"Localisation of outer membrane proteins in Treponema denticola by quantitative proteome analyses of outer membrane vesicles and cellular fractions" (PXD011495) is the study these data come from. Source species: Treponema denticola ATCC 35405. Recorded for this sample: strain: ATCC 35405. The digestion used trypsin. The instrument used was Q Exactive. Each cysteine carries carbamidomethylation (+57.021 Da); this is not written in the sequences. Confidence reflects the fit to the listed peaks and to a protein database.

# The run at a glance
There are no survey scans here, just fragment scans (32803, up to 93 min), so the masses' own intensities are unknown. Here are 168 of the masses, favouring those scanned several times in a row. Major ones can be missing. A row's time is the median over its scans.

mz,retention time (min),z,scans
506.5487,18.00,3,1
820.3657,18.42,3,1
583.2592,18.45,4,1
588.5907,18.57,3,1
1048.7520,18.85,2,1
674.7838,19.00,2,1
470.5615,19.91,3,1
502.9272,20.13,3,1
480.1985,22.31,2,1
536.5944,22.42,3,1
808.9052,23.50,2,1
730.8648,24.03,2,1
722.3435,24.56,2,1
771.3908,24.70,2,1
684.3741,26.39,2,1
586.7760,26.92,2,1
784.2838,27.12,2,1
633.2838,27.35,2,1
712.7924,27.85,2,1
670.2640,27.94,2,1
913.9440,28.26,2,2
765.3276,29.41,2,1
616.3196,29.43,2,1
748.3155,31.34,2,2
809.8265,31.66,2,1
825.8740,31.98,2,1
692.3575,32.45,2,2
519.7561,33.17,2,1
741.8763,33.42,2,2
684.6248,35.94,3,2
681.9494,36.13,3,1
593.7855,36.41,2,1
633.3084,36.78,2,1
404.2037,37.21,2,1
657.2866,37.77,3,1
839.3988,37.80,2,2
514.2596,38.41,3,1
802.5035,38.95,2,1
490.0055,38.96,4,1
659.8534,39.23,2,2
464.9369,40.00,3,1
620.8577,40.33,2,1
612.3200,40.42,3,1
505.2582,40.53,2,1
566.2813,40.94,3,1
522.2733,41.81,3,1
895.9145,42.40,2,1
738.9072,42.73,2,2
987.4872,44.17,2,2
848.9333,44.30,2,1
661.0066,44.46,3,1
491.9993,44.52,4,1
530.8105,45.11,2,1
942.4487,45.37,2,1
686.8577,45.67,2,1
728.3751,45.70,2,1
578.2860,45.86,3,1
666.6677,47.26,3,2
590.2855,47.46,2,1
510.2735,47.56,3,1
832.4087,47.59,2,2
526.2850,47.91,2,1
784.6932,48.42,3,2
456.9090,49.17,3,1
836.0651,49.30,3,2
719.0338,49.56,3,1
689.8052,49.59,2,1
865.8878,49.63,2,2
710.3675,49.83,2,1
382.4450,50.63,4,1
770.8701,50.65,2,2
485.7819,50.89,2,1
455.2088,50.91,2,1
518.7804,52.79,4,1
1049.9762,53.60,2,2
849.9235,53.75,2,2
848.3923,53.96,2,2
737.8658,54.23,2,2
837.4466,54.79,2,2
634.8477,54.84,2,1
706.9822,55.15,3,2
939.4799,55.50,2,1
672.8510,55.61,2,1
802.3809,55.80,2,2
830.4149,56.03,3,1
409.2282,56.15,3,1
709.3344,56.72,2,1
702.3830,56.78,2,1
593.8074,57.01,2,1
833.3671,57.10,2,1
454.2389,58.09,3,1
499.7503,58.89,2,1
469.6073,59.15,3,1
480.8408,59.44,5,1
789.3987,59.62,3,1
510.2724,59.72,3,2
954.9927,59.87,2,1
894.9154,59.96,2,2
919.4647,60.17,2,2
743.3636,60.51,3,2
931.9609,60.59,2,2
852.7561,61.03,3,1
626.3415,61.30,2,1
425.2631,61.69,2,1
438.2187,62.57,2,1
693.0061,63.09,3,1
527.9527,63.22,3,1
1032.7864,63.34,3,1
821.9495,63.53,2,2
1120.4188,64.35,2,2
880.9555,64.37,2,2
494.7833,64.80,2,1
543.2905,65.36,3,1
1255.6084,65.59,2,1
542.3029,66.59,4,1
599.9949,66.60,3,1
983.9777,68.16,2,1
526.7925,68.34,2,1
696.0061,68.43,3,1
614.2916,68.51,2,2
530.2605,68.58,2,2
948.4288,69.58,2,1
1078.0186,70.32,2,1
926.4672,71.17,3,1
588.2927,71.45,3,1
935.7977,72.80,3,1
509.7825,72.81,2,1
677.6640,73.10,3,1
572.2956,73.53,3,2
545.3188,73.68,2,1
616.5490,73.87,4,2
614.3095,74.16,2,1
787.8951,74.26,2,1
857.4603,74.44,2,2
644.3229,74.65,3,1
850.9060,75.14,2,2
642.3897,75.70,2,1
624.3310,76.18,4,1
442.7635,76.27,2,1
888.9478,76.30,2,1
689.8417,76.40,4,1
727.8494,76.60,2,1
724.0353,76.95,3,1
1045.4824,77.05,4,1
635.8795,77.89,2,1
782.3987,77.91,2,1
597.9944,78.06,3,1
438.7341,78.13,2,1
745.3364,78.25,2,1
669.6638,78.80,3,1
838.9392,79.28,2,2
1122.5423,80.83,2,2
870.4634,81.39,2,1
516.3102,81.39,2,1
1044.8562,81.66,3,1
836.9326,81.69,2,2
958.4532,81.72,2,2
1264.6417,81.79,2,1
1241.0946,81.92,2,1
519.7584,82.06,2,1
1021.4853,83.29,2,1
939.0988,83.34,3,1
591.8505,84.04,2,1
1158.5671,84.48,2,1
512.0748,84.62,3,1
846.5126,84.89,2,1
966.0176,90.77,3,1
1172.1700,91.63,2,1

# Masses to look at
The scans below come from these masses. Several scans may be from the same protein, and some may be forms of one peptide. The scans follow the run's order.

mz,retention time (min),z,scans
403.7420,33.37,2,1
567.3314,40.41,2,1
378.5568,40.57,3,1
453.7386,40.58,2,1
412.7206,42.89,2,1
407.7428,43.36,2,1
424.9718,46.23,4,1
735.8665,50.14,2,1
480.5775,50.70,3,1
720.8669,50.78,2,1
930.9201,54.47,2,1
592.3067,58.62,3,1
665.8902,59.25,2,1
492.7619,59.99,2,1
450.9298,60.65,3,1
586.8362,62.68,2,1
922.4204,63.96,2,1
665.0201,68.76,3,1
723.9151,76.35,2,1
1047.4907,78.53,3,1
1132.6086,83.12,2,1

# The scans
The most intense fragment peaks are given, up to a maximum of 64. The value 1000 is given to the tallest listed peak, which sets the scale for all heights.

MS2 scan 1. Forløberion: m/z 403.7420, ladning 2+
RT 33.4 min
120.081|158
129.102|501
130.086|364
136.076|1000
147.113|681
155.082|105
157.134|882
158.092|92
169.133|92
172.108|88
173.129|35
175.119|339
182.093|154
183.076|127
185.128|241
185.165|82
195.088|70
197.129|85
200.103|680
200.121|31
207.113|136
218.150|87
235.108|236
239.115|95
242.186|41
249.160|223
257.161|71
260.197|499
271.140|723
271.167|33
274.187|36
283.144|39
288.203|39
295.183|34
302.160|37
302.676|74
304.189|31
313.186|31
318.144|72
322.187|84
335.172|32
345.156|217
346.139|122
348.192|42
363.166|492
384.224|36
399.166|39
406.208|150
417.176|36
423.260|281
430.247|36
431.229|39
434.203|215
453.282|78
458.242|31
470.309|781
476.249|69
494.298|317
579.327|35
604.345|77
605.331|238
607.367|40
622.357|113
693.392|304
Proposed peptide: LAQAYIK
Reliability: 0.99
Protein: TPR domain protein (TDE_2672, Q73JA3)
Peak labels: {"147.11": "y1 +K", "260.20": "y2 +I", "423.26": "y3 +Y", "494.30": "y4 +A", "622.36": "y5 +Q", "693.39": "y6 +A", "185.13": "b2 +LA", "313.19": "b3 +Q", "384.22": "b4 +A", "129.10": "y1-H2O", "130.09": "y1-NH3", "242.19": "y2-H2O", "605.33": "y5-NH3", "157.13": "a2", "172.11": "internal-AQ-CO", "200.10": "internal-AQ", "207.11": "internal-AY-CO", "235.11": "internal-AY", "271.14": "internal-AQA", "348.19": "internal-AYI", "363.17": "internal-QAY", "434.20": "internal-AQAY", "476.25": "internal-QAYI", "136.08": "imm Y"}

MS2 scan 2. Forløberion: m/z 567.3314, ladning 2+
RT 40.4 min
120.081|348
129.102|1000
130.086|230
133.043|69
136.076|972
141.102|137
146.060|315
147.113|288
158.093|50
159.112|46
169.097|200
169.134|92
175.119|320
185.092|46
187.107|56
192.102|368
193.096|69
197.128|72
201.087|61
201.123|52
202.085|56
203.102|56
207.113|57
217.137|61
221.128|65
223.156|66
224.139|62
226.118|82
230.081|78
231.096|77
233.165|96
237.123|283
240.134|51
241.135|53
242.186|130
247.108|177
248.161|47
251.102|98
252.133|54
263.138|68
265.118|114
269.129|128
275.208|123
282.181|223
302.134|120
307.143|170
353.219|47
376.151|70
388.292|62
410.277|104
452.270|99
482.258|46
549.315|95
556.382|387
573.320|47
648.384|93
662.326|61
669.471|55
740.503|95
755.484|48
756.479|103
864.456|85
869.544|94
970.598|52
Proposed peptide: YTEALPALKK
Reliability: 0.99
Protein: TPR domain protein (TDE_2672, Q73JA3)
Peak labels: {"147.11": "y1 +K", "275.21": "y2 +K", "388.29": "y3 +L", "556.38": "y5 +PA", "669.47": "y6 +L", "740.50": "y7 +A", "869.54": "y8 +E", "970.60": "y9 +T", "265.12": "b2 +YT", "129.10": "y1-H2O", "130.09": "y1-NH3", "247.11": "b2-H2O", "376.15": "b3-H2O", "237.12": "a2", "282.18": "internal-ALP", "302.13": "internal-TEA", "353.22": "internal-ALPA", "410.28": "internal-PALK", "136.08": "imm Y"}

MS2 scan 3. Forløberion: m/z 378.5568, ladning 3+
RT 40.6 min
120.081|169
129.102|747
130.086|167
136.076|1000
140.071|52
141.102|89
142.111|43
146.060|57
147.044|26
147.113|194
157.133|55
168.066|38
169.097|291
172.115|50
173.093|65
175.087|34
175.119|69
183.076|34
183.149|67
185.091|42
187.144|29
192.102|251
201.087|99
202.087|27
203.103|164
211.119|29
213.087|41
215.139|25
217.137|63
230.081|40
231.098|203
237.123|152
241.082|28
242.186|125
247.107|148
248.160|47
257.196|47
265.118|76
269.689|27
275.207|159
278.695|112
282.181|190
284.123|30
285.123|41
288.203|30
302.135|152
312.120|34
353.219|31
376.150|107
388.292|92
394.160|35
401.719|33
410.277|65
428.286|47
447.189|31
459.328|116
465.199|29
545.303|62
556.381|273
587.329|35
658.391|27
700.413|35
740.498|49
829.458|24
The same neutral mass as scan 2, at another charge and at about the same time. Recurring here: scan 2's b2, y1, y2, y3, y5 and y7.
Proposed peptide: YTEALPALKK
Reliability: 0.99
Protein: TPR domain protein (TDE_2672, Q73JA3)
Peak labels: {"147.11": "y1 +K", "275.21": "y2 +K", "388.29": "y3 +L", "459.33": "y4 +A", "556.38": "y5 +P", "278.70": "y5++", "740.50": "y7 +AL", "265.12": "b2 +YT", "394.16": "b3 +E", "465.20": "b4 +A", "129.10": "y1-H2O", "130.09": "y1-NH3", "257.20": "y2-H2O", "247.11": "b2-H2O", "376.15": "b3-H2O", "447.19": "b4-H2O", "237.12": "a2", "141.10": "internal-PA-CO", "169.10": "internal-PA", "173.09": "internal-EA-CO", "183.08": "internal-EA-H2O", "201.09": "internal-EA", "203.10": "internal-TE-CO", "213.09": "internal-TE-H2O", "231.10": "internal-TE", "242.19": "internal-LK", "282.18": "internal-ALP", "284.12": "internal-TEA-H2O", "302.14": "internal-TEA", "353.22": "internal-ALPA", "410.28": "internal-PALK", "136.08": "imm Y"}

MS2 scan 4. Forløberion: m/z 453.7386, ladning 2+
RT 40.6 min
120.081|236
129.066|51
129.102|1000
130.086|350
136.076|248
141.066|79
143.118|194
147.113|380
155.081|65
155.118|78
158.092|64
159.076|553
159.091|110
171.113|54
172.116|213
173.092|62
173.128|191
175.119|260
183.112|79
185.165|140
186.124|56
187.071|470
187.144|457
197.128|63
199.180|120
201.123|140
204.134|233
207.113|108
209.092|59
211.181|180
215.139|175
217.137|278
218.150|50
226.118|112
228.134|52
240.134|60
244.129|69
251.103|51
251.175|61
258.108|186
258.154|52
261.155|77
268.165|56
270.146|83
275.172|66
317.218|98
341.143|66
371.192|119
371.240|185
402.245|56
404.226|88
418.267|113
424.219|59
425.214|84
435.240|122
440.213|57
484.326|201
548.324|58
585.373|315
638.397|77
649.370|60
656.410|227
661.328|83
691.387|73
Proposed peptide: DAATLIM[+15.9949]R
Reliability: 0.99
Protein: TPR domain protein (TDE_2672, Q73JA3)
Peak labels: {"175.12": "y1 +R", "435.24": "y3 +IM[+15.9949]", "548.32": "y4 +L", "649.37": "y5 +T", "187.07": "b2 +DA", "258.11": "b3 +A", "158.09": "y1-NH3", "258.15": "y2-CH4SO", "371.24": "y3-CH4SO", "484.33": "y4-CH4SO", "585.37": "y5-CH4SO", "656.41": "y6-CH4SO", "341.14": "b4-H2O", "159.08": "a2"}

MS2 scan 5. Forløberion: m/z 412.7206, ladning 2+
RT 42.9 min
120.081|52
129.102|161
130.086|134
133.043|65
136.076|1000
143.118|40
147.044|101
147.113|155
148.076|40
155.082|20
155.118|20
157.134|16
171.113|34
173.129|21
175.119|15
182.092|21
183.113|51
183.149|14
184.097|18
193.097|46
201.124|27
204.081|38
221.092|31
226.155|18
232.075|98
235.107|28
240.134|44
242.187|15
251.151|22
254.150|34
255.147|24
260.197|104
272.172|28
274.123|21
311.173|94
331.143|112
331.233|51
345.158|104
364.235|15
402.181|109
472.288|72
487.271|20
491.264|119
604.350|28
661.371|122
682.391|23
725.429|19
Proposed peptide: YGICALK
Reliability: 0.99
Protein: TPR domain protein (TDE_2672, Q73JA3)
Peak labels: {"147.11": "y1 +K", "260.20": "y2 +L", "331.23": "y3 +A", "491.26": "y4 +C", "604.35": "y5 +I", "661.37": "y6 +G", "221.09": "b2 +YG", "129.10": "y1-H2O", "130.09": "y1-NH3", "242.19": "y2-H2O", "193.10": "a2", "143.12": "internal-GI-CO", "171.11": "internal-GI", "204.08": "internal-CA-CO", "232.08": "internal-CA", "274.12": "internal-IC", "331.14": "internal-GIC", "345.16": "internal-ICA", "402.18": "internal-GICA", "133.04": "imm C(cam)", "136.08": "imm Y"}

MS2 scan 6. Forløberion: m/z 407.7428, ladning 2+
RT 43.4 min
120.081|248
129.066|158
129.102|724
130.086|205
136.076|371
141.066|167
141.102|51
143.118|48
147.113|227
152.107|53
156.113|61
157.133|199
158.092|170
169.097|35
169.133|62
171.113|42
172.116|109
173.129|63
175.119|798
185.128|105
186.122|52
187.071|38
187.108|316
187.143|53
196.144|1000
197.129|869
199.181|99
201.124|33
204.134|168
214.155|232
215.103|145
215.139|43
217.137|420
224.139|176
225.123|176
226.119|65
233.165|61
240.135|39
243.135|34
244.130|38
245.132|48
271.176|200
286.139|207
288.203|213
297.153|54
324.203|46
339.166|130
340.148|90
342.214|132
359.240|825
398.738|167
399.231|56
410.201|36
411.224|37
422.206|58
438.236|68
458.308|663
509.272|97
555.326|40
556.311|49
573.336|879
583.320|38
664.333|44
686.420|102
Proposed peptide: QLDVAIR
Reliability: 0.99
Protein: TPR domain protein (TDE_2672, Q73JA3)
Peak labels: {"175.12": "y1 +R", "288.20": "y2 +I", "359.24": "y3 +A", "458.31": "y4 +V", "573.34": "y5 +D", "686.42": "y6 +L", "158.09": "y1-NH3", "271.18": "y2-NH3", "342.21": "y3-NH3", "555.33": "y5-H2O", "556.31": "y5-NH3", "224.14": "b2-H2O", "225.12": "b2-NH3", "339.17": "b3-H2O", "340.15": "b3-NH3", "438.24": "b4-H2O", "509.27": "b5-H2O", "214.16": "a2", "398.74": "parent-H2O++", "399.23": "parent-NH3++", "143.12": "internal-VA-CO", "157.13": "internal-AI-CO", "171.11": "internal-VA", "185.13": "internal-AI", "187.11": "internal-DV-CO", "215.10": "internal-DV", "286.14": "internal-DVA"}

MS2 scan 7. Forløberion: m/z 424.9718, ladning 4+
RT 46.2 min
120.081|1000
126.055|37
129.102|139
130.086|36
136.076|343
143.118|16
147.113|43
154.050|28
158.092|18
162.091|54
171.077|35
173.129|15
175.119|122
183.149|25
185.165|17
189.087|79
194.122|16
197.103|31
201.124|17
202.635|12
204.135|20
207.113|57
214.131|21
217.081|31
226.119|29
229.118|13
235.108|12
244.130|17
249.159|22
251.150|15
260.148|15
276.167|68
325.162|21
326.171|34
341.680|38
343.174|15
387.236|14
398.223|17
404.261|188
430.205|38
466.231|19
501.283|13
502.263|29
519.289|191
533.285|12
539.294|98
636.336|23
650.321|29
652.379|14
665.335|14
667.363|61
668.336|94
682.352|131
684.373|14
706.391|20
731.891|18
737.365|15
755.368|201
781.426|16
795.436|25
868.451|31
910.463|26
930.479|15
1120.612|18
Proposed peptide: FSEGRPLDLYDKTR
Reliability: 0.99
Protein: TPR domain protein (TDE_2672, Q73JA3)
Peak labels: {"175.12": "y1 +R", "276.17": "y2 +T", "404.26": "y3 +K", "202.64": "y3++", "519.29": "y4 +D", "260.15": "y4++", "682.35": "y5 +Y", "341.68": "y5++", "795.44": "y6 +L", "398.22": "y6++", "910.46": "y7 +D", "667.36": "y11++", "731.89": "y12++ +E", "235.11": "b2 +FS", "158.09": "y1-NH3", "387.24": "y3-NH3", "194.12": "y3-NH3++", "501.28": "y4-H2O", "502.26": "y4-NH3", "207.11": "a2", "189.09": "internal-SE-CO", "201.12": "internal-LD-CO", "214.13": "internal-GR", "217.08": "internal-SE", "229.12": "internal-LD", "244.13": "internal-DK", "325.16": "internal-EGR-H2O", "326.17": "internal-PLD", "343.17": "internal-EGR", "430.21": "internal-SEGR", "120.08": "imm F", "136.08": "imm Y"}

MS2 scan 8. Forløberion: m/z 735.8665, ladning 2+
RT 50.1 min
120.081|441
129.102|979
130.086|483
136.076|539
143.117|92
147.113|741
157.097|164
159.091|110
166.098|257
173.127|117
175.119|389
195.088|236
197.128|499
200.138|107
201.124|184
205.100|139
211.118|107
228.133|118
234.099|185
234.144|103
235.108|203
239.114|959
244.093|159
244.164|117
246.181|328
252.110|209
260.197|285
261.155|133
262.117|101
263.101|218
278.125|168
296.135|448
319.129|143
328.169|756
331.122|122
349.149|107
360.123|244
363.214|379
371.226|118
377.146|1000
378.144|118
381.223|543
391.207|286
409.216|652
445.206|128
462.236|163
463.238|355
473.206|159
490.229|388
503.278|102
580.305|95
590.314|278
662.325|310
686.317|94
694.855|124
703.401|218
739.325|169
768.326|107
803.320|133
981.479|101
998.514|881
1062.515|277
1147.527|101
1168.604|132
Proposed peptide: HTGIPM[+15.9949]DISNELK
Reliability: 0.99
Protein: TPR domain protein (TDE_2672, Q73JA3)
Peak labels: {"147.11": "y1 +K", "260.20": "y2 +L", "503.28": "y4 +NE", "590.31": "y5 +S", "703.40": "y6 +I", "1062.52": "y9 +PM[+15.9949]D", "239.11": "b2 +HT", "296.14": "b3 +G", "409.22": "b4 +I", "129.10": "y1-H2O", "130.09": "y1-NH3", "371.23": "y3-H2O", "998.51": "y9-CH4SO", "278.13": "b3-H2O", "391.21": "b4-H2O", "211.12": "a2", "381.22": "a4", "331.12": "internal-SNE", "360.12": "internal-PM[+15.9949]D", "473.21": "internal-IPM[+15.9949]D"}

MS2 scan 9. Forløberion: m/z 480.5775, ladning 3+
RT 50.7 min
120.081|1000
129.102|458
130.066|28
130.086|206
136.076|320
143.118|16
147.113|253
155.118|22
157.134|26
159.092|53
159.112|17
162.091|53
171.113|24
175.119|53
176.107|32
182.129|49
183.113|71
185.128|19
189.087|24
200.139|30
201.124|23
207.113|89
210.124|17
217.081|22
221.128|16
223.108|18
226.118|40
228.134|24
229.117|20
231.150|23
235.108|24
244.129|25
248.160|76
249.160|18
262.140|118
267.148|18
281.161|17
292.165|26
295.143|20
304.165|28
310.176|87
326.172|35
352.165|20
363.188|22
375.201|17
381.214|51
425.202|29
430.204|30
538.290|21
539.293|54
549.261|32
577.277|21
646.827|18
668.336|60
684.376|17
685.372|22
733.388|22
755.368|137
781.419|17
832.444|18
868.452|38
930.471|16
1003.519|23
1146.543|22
Compared with scan 7, the neutral mass is about 257.15 Da lighter. The peaks in common include that scan's b2. Shifted by that mass: scan 7's y3 to 147.11 (y1 here), y4 to 262.14 (y2 here), y5 to 425.20 (y3 here), y6 to 538.29 (y4 here).
Proposed peptide: FSEGRPLDLYDK
Reliability: 0.99
Protein: TPR domain protein (TDE_2672, Q73JA3)
Peak labels: {"147.11": "y1 +K", "262.14": "y2 +D", "425.20": "y3 +Y", "538.29": "y4 +L", "646.83": "y11++", "235.11": "b2 +FS", "577.28": "b5 +EGR", "129.10": "y1-H2O", "130.09": "y1-NH3", "244.13": "y2-H2O", "207.11": "a2", "189.09": "internal-SE-CO", "201.12": "internal-LD-CO", "217.08": "internal-SE", "229.12": "internal-LD", "326.17": "internal-PLD", "430.20": "internal-SEGR", "120.08": "imm F", "136.08": "imm Y"}

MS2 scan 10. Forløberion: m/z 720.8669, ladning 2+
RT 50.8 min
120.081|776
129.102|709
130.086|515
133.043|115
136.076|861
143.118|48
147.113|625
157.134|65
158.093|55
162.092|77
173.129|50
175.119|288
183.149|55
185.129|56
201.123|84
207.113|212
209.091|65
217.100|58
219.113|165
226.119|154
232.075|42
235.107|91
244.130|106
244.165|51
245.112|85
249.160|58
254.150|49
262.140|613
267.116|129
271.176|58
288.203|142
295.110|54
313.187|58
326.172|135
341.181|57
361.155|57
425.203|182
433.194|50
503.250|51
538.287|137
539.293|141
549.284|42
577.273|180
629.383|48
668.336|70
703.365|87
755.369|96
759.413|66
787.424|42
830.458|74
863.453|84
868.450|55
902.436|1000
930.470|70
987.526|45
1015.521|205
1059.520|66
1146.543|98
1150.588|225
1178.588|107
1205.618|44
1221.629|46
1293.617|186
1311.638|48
Proposed peptide: FSEGRPLDLYDK isolated at M+1
Reliability: 0.99
Protein: TPR domain protein (TDE_2672, Q73JA3)
Peak labels: {"147.11": "y1 +K", "262.14": "y2 +D", "425.20": "y3 +Y", "538.29": "y4 +L", "863.45": "y7 +PLD", "1205.62": "y10 +EGR", "235.11": "b2 +FS", "577.27": "b5 +EGR", "902.44": "b8 +PLD", "1015.52": "b9 +L", "1178.59": "b10 +Y", "1293.62": "b11 +D", "129.10": "y1-H2O", "130.09": "y1-NH3", "244.13": "y2-H2O", "245.11": "y2-NH3", "217.10": "b2-H2O", "207.11": "a2", "987.53": "a9", "1150.59": "a10", "326.17": "internal-PLD", "120.08": "imm F", "136.08": "imm Y", "539.29": "y4 isotope"}

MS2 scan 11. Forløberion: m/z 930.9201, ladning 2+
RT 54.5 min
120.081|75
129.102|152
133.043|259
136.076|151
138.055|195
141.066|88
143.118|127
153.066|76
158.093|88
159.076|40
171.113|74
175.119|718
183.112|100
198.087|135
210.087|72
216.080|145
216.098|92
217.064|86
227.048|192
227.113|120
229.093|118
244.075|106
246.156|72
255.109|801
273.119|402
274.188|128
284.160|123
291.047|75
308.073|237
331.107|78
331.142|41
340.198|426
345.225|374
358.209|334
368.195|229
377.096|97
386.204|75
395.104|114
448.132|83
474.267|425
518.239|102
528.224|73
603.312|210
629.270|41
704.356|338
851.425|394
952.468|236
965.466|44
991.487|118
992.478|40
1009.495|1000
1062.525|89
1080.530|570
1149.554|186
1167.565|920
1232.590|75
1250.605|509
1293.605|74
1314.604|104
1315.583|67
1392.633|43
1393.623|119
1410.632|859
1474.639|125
Proposed peptide: GGTGICM[+15.9949]SAGTFTEEAVR isolated at M+1
Reliability: 0.99
Protein: TPR domain protein (TDE_2672, Q73JA3)
Peak labels: {"175.12": "y1 +R", "274.19": "y2 +V", "345.23": "y3 +A", "474.27": "y4 +E", "603.31": "y5 +E", "704.36": "y6 +T", "851.43": "y7 +F", "952.47": "y8 +T", "1009.50": "y9 +G", "1080.53": "y10 +A", "1167.57": "y11 +S", "1314.60": "y12 +M[+15.9949]", "1474.64": "y13 +C", "216.10": "b3 +GGT", "273.12": "b4 +G", "386.20": "b5 +I", "158.09": "y1-NH3", "991.49": "y9-H2O", "992.48": "y9-NH3", "1062.53": "y10-H2O", "1149.55": "y11-H2O", "1250.61": "y12-CH4SO", "1410.63": "y13-CH4SO", "198.09": "b3-H2O", "255.11": "b4-H2O", "368.20": "b5-H2O", "528.22": "b6-H2O", "629.27": "b7-CH4SO", "358.21": "a5", "141.07": "internal-GT-H2O", "143.12": "internal-GI-CO", "159.08": "internal-GT", "171.11": "internal-GI", "308.07": "internal-CM[+15.9949]", "331.14": "internal-GIC", "377.10": "internal-CM[+15.9949]S-H2O", "395.10": "internal-CM[+15.9949]S", "120.08": "imm F", "133.04": "imm C(cam)"}

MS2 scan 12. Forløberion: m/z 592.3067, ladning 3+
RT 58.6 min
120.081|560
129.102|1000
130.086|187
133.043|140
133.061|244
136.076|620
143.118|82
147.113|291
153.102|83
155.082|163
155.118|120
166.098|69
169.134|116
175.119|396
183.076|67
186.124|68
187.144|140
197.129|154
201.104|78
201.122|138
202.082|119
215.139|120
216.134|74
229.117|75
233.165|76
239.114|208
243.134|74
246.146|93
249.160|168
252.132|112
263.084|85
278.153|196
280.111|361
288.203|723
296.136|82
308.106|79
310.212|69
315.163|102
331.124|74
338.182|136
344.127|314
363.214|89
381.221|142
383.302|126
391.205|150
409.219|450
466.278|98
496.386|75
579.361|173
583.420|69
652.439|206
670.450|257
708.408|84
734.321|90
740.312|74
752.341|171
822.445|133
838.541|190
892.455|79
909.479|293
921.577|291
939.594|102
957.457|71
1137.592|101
Proposed peptide: HTGIPMDISNELKYR isolated at M+1
Reliability: 0.99
Protein: TPR domain protein (TDE_2672, Q73JA3)
Peak labels: {"175.12": "y1 +R", "338.18": "y2 +Y", "466.28": "y3 +K", "579.36": "y4 +L", "708.41": "y5 +E", "822.45": "y6 +N", "909.48": "y7 +S", "1137.59": "y9 +DI", "239.11": "b2 +HT", "296.14": "b3 +G", "409.22": "b4 +I", "752.34": "b7 +PMD", "892.46": "y7-NH3", "391.21": "b4-H2O", "331.12": "internal-SNE", "344.13": "internal-PMD", "136.08": "imm Y"}

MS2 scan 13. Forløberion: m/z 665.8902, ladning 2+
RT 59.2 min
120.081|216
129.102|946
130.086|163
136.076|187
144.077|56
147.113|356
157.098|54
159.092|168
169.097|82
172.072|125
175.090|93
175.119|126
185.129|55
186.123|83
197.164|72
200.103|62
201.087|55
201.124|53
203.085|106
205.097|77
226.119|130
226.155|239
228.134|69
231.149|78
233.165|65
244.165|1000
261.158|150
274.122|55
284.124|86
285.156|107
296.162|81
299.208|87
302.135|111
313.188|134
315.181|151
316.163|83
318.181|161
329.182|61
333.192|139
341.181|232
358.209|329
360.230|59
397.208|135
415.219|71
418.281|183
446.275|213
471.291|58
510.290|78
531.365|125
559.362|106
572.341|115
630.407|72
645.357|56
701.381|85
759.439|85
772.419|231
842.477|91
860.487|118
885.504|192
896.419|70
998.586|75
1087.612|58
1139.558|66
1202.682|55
Proposed peptide: KGFLLAETINPK
Reliability: 0.99
Protein: TPR domain protein (TDE_2672, Q73JA3)
Peak labels: {"147.11": "y1 +K", "244.17": "y2 +P", "358.21": "y3 +N", "471.29": "y4 +I", "572.34": "y5 +T", "701.38": "y6 +E", "772.42": "y7 +A", "885.50": "y8 +L", "998.59": "y9 +L", "1202.68": "y11 +GF", "186.12": "b2 +KG", "333.19": "b3 +F", "446.28": "b4 +L", "559.36": "b5 +L", "759.44": "b7 +AE", "860.49": "b8 +T", "1087.61": "b10 +IN", "129.10": "y1-H2O", "130.09": "y1-NH3", "226.16": "y2-H2O", "341.18": "y3-NH3", "169.10": "b2-NH3", "315.18": "b3-H2O", "316.16": "b3-NH3", "842.48": "b8-H2O", "418.28": "a4", "531.37": "a5", "185.13": "internal-LA", "201.09": "internal-AE", "205.10": "internal-GF", "228.13": "internal-IN", "233.17": "internal-FL-CO", "261.16": "internal-FL", "284.12": "internal-AET-H2O", "302.14": "internal-AET", "318.18": "internal-GFL", "329.18": "internal-TIN", "415.22": "internal-LAET", "120.08": "imm F"}

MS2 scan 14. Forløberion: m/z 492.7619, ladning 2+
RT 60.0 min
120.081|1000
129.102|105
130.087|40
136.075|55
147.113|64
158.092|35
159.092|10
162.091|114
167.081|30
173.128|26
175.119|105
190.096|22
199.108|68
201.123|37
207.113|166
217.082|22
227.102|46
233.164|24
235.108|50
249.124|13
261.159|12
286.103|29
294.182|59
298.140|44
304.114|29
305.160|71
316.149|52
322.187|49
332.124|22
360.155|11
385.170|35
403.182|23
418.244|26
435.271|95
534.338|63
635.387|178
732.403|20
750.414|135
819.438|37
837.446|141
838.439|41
Proposed peptide: FSDTVIFR
Reliability: 0.99
Protein: TPR domain protein (TDE_2672, Q73JA3)
Peak labels: {"175.12": "y1 +R", "322.19": "y2 +F", "435.27": "y3 +I", "534.34": "y4 +V", "635.39": "y5 +T", "750.41": "y6 +D", "837.45": "y7 +S", "235.11": "b2 +FS", "158.09": "y1-NH3", "305.16": "y2-NH3", "418.24": "y3-NH3", "732.40": "y6-H2O", "819.44": "y7-H2O", "332.12": "b3-H2O", "207.11": "a2", "173.13": "internal-TV-CO", "201.12": "internal-TV", "217.08": "internal-DT", "233.16": "internal-IF-CO", "261.16": "internal-IF", "286.10": "internal-SDT-H2O", "298.14": "internal-DTV-H2O", "304.11": "internal-SDT", "316.15": "internal-DTV", "403.18": "internal-SDTV", "120.08": "imm F"}

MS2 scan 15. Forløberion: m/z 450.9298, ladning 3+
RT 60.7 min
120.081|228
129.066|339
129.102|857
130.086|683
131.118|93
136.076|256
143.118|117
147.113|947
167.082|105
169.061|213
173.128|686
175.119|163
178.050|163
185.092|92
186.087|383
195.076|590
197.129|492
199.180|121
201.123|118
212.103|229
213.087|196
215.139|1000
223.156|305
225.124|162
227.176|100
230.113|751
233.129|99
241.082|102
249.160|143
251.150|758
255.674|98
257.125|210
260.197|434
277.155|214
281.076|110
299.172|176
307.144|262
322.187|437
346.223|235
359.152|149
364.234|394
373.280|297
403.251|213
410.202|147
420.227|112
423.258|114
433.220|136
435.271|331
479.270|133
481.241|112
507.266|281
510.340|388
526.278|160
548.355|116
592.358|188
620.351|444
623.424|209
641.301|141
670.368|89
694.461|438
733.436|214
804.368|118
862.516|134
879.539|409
Proposed peptide: TQEIGQALHLLK
Reliability: 0.99
Protein: TPR domain protein (TDE_2672, Q73JA3)
Peak labels: {"147.11": "y1 +K", "260.20": "y2 +L", "373.28": "y3 +L", "510.34": "y4 +H", "255.67": "y4++", "623.42": "y5 +L", "694.46": "y6 +A", "879.54": "y8 +GQ", "230.11": "b2 +TQ", "129.10": "y1-H2O", "130.09": "y1-NH3", "403.25": "y7-NH3++", "862.52": "y8-NH3", "212.10": "b2-H2O", "213.09": "b2-NH3", "481.24": "b9-NH3++", "257.13": "internal-GQA", "299.17": "internal-IGQ", "322.19": "internal-ALH", "364.23": "internal-LHL", "435.27": "internal-ALHL"}

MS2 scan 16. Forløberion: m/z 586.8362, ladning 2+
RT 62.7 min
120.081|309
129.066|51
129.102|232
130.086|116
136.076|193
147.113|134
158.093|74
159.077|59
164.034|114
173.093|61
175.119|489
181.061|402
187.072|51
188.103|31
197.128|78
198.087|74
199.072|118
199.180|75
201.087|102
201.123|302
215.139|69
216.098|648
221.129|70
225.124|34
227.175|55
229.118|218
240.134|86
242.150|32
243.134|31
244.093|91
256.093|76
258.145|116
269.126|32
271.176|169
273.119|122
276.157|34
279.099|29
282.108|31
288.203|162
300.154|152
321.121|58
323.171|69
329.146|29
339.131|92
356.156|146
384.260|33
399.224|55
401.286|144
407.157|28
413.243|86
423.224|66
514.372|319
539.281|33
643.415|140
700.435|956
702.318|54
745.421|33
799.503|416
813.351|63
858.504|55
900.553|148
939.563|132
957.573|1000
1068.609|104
Proposed peptide: SQGTVGELLLR
Reliability: 0.99
Protein: TPR domain protein (TDE_2672, Q73JA3)
Peak labels: {"175.12": "y1 +R", "288.20": "y2 +L", "401.29": "y3 +L", "514.37": "y4 +L", "643.42": "y5 +E", "700.44": "y6 +G", "799.50": "y7 +V", "900.55": "y8 +T", "957.57": "y9 +G", "216.10": "b2 +SQ", "273.12": "b3 +G", "158.09": "y1-NH3", "271.18": "y2-NH3", "384.26": "y3-NH3", "939.56": "y9-H2O", "1068.61": "y10-NH3", "198.09": "b2-H2O", "199.07": "b2-NH3", "256.09": "b3-NH3", "356.16": "b4-H2O", "188.10": "a2", "159.08": "internal-GT", "187.07": "internal-GE", "199.18": "internal-LL-CO", "201.12": "internal-TV", "215.14": "internal-EL-CO", "225.12": "internal-EL-H2O", "227.18": "internal-LL", "240.13": "internal-GTV-H2O", "243.13": "internal-EL", "258.15": "internal-GTV", "300.15": "internal-GEL", "399.22": "internal-VGEL"}

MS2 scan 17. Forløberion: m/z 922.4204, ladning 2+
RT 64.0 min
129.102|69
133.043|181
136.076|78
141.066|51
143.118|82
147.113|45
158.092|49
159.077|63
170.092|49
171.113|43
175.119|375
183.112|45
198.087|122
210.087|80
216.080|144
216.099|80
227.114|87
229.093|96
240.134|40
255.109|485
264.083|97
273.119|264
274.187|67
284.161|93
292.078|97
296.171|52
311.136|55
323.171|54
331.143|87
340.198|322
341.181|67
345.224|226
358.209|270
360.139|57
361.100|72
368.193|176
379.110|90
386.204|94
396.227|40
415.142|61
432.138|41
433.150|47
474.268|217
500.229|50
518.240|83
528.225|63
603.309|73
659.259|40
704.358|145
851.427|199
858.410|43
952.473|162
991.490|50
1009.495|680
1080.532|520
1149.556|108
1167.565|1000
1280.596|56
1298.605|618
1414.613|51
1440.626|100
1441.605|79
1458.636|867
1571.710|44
Proposed peptide: GGTGICMSAGTFTEEAVR
Reliability: 0.99
Protein: TPR domain protein (TDE_2672, Q73JA3)
Peak labels: {"175.12": "y1 +R", "274.19": "y2 +V", "345.22": "y3 +A", "474.27": "y4 +E", "603.31": "y5 +E", "704.36": "y6 +T", "851.43": "y7 +F", "952.47": "y8 +T", "1009.50": "y9 +G", "1080.53": "y10 +A", "1167.57": "y11 +S", "1298.61": "y12 +M", "1458.64": "y13 +C", "1571.71": "y14 +I", "216.10": "b3 +GGT", "273.12": "b4 +G", "386.20": "b5 +I", "158.09": "y1-NH3", "991.49": "y9-H2O", "1149.56": "y11-H2O", "1280.60": "y12-H2O", "1440.63": "y13-H2O", "1441.61": "y13-NH3", "198.09": "b3-H2O", "255.11": "b4-H2O", "368.19": "b5-H2O", "528.23": "b6-H2O", "659.26": "b7-H2O", "358.21": "a5", "141.07": "internal-GT-H2O", "143.12": "internal-GI-CO", "159.08": "internal-GT", "171.11": "internal-GI", "264.08": "internal-CM-CO", "292.08": "internal-CM", "331.14": "internal-GIC", "360.14": "internal-TEE", "361.10": "internal-CMS-H2O", "379.11": "internal-CMS", "133.04": "imm C(cam)"}

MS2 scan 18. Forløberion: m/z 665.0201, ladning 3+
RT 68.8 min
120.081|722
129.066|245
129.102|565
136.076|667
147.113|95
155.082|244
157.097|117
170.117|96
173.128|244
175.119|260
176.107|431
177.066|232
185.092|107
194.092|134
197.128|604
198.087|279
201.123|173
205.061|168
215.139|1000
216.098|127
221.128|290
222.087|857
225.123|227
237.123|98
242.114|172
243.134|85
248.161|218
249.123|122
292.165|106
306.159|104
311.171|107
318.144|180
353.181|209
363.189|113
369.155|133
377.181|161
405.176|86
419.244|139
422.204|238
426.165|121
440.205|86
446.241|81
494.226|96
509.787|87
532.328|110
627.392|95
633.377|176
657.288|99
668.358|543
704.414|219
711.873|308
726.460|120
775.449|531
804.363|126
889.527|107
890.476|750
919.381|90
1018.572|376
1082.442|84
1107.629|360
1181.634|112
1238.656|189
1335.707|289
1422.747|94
Proposed peptide: EIQSISPGYKDAATLIMR
Reliability: 0.99
Protein: TPR domain protein (TDE_2672, Q73JA3)
Peak labels: {"175.12": "y1 +R", "306.16": "y2 +M", "419.24": "y3 +I", "532.33": "y4 +L", "633.38": "y5 +T", "704.41": "y6 +A", "775.45": "y7 +A", "890.48": "y8 +D", "1018.57": "y9 +K", "509.79": "y9++", "1181.63": "y10 +Y", "1238.66": "y11 +G", "1335.71": "y12 +P", "668.36": "y12++", "1422.75": "y13 +S", "711.87": "y13++", "243.13": "b2 +EI", "225.12": "b2-H2O", "353.18": "b3-H2O", "215.14": "a2", "155.08": "internal-PG", "157.10": "internal-SP-CO", "173.13": "internal-SI-CO", "185.09": "internal-SP", "198.09": "internal-QS-H2O", "201.12": "internal-SI", "216.10": "internal-QS", "242.11": "internal-SPG", "292.17": "internal-YK", "318.14": "internal-PGY", "405.18": "internal-SPGY", "446.24": "internal-PGYK", "136.08": "imm Y"}
Likely co-fragmented peptide: FTYDFYMDTK (2+, m/z 665.79): y1 147.11, y2 248.16, b2 249.12, y3 363.19, y4 494.23, y5 657.29, y6 804.36, y7 919.38

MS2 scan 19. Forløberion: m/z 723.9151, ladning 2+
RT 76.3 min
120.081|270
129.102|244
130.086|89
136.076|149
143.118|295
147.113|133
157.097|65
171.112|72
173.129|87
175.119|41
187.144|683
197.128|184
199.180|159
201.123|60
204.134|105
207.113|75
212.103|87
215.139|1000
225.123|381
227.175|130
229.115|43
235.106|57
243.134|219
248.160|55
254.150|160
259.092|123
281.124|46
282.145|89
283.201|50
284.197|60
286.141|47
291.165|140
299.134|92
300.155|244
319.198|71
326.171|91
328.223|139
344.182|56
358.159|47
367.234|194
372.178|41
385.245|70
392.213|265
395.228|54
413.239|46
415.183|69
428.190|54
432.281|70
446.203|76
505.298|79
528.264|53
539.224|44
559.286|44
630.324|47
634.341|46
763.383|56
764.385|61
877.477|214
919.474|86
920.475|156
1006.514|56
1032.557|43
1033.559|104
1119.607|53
Proposed peptide: TLILEPNSFLATK
Reliability: 0.99
Protein: TPR domain protein (TDE_2672, Q73JA3)
Peak labels: {"147.11": "y1 +K", "248.16": "y2 +T", "319.20": "y3 +A", "432.28": "y4 +L", "877.48": "y8", "1006.51": "y9 +E", "1119.61": "y10 +L", "215.14": "b2 +TL", "328.22": "b3 +I", "129.10": "y1-H2O", "130.09": "y1-NH3", "197.13": "b2-H2O", "187.14": "a2", "281.12": "internal-PNS-H2O", "299.13": "internal-PNS", "446.20": "internal-PNSF", "559.29": "internal-PNSFL", "630.32": "internal-PNSFLA", "120.08": "imm F"}

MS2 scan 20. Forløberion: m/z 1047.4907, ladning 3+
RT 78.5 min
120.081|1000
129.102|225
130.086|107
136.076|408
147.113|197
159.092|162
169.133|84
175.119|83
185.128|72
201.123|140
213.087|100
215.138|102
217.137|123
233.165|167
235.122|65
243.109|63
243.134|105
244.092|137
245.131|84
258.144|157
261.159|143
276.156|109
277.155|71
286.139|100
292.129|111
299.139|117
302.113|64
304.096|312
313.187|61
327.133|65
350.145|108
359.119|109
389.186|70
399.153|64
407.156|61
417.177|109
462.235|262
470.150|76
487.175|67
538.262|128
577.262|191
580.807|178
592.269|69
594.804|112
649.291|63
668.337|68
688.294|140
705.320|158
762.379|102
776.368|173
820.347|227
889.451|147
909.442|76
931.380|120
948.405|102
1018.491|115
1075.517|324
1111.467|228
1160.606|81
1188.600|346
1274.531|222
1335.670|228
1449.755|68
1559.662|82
Proposed peptide: LAQNPHDIEGLFIMGDIYYQDQDWEK isolated at M+2
Reliability: 0.99
Protein: TPR domain protein (TDE_2672, Q73JA3)
Peak labels: {"147.11": "y1 +K", "276.16": "y2 +E", "462.24": "y3 +W", "577.26": "y4 +D", "705.32": "y5 +Q", "820.35": "y6 +D", "948.41": "y7 +Q", "1111.47": "y8 +Y", "1274.53": "y9 +Y", "1559.66": "y12 +GDI", "185.13": "b2 +LA", "313.19": "b3 +Q", "776.37": "b7", "889.45": "b8 +I", "1018.49": "b9 +E", "1075.52": "b10 +G", "538.26": "b10++", "1188.60": "b11 +L", "594.80": "b11++", "1335.67": "b12 +F", "668.34": "b12++", "129.10": "y1-H2O", "130.09": "y1-NH3", "258.14": "y2-H2O", "688.29": "y5-NH3", "931.38": "y7-NH3", "1160.61": "a11", "215.14": "internal-IE-CO", "217.14": "internal-IM-CO", "233.17": "internal-LF-CO", "243.11": "internal-QN", "243.13": "internal-IE", "244.09": "internal-QD", "245.13": "internal-IM", "261.16": "internal-LF", "277.16": "internal-IY", "286.14": "internal-GDI", "292.13": "internal-YQ", "299.14": "internal-YY-CO", "302.11": "internal-DW", "304.10": "internal-MGD", "327.13": "internal-YY", "350.15": "internal-PHD", "359.12": "internal-DQD", "407.16": "internal-YQD", "417.18": "internal-IMGD", "487.18": "internal-QDQD", "592.27": "internal-PHDIE", "649.29": "internal-PHDIEG", "120.08": "imm F", "136.08": "imm Y", "159.09": "imm W"}

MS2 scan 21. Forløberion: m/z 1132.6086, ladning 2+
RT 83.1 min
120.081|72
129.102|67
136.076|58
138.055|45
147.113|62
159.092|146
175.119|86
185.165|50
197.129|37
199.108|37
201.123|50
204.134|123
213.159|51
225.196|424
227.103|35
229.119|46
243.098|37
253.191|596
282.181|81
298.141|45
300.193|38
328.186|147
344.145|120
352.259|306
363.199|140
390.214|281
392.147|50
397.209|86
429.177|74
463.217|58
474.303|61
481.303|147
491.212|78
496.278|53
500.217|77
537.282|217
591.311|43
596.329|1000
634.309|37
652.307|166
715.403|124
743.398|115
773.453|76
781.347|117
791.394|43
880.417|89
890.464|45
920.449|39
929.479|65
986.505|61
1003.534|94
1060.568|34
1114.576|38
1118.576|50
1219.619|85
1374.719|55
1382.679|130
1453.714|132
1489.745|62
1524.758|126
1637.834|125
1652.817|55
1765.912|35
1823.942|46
Proposed peptide: IVDISVLAAYTDIVAEIDTSR
Reliability: 0.99
Protein: TPR domain protein (TDE_2672, Q73JA3)
Peak labels: {"175.12": "y1 +R", "363.20": "y3 +TS", "591.31": "y5 +ID", "791.39": "y7 +AE", "890.46": "y8 +V", "1003.53": "y9 +I", "1118.58": "y10 +D", "1219.62": "y11 +T", "1382.68": "y12 +Y", "1453.71": "y13 +A", "1524.76": "y14 +A", "1637.83": "y15 +L", "1823.94": "y17 +SV", "213.16": "b2 +IV", "328.19": "b3 +D", "986.51": "y9-NH3", "185.17": "a2", "300.19": "a3", "136.08": "imm Y"}

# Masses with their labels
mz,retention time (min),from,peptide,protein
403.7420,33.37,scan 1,LAQAYIK,TPR domain protein (Q73JA3)
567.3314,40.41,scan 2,YTEALPALKK,TPR domain protein (Q73JA3)
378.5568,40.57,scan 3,YTEALPALKK,TPR domain protein (Q73JA3)
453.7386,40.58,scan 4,DAATLIM[+15.9949]R,TPR domain protein (Q73JA3)
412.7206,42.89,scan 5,YGICALK,TPR domain protein (Q73JA3)
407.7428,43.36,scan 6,QLDVAIR,TPR domain protein (Q73JA3)
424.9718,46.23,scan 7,FSEGRPLDLYDKTR,TPR domain protein (Q73JA3)
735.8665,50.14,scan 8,HTGIPM[+15.9949]DISNELK,TPR domain protein (Q73JA3)
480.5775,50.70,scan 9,FSEGRPLDLYDK,TPR domain protein (Q73JA3)
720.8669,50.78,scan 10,FSEGRPLDLYDK isolated at M+1,TPR domain protein (Q73JA3)
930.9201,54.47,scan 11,GGTGICM[+15.9949]SAGTFTEEAVR isolated at M+1,TPR domain protein (Q73JA3)
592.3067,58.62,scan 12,HTGIPMDISNELKYR isolated at M+1,TPR domain protein (Q73JA3)
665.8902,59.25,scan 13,KGFLLAETINPK,TPR domain protein (Q73JA3)
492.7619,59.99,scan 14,FSDTVIFR,TPR domain protein (Q73JA3)
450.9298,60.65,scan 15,TQEIGQALHLLK,TPR domain protein (Q73JA3)
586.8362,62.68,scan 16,SQGTVGELLLR,TPR domain protein (Q73JA3)
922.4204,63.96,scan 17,GGTGICMSAGTFTEEAVR,TPR domain protein (Q73JA3)
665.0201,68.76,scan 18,EIQSISPGYKDAATLIMR,TPR domain protein (Q73JA3)
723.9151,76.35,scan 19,TLILEPNSFLATK,TPR domain protein (Q73JA3)
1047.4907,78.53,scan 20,LAQNPHDIEGLFIMGDIYYQDQDWEK isolated at M+2,TPR domain protein (Q73JA3)
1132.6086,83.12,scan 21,IVDISVLAAYTDIVAEIDTSR,TPR domain protein (Q73JA3)

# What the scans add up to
- Scans 1, 2, 3, 4, 5, 6, 7, 8, 9, 10, 11, 12, 13, 14, 15, 16, 17, 18, 19, 20 and 21: 18 peptides of TPR domain protein (TDE_2672, Q73JA3). These scans cover residues 51-76, 96-109, 118-129, 157-169, 181-190, 262-313, 353-381, 385-395 and 406-437 of its 446 residues.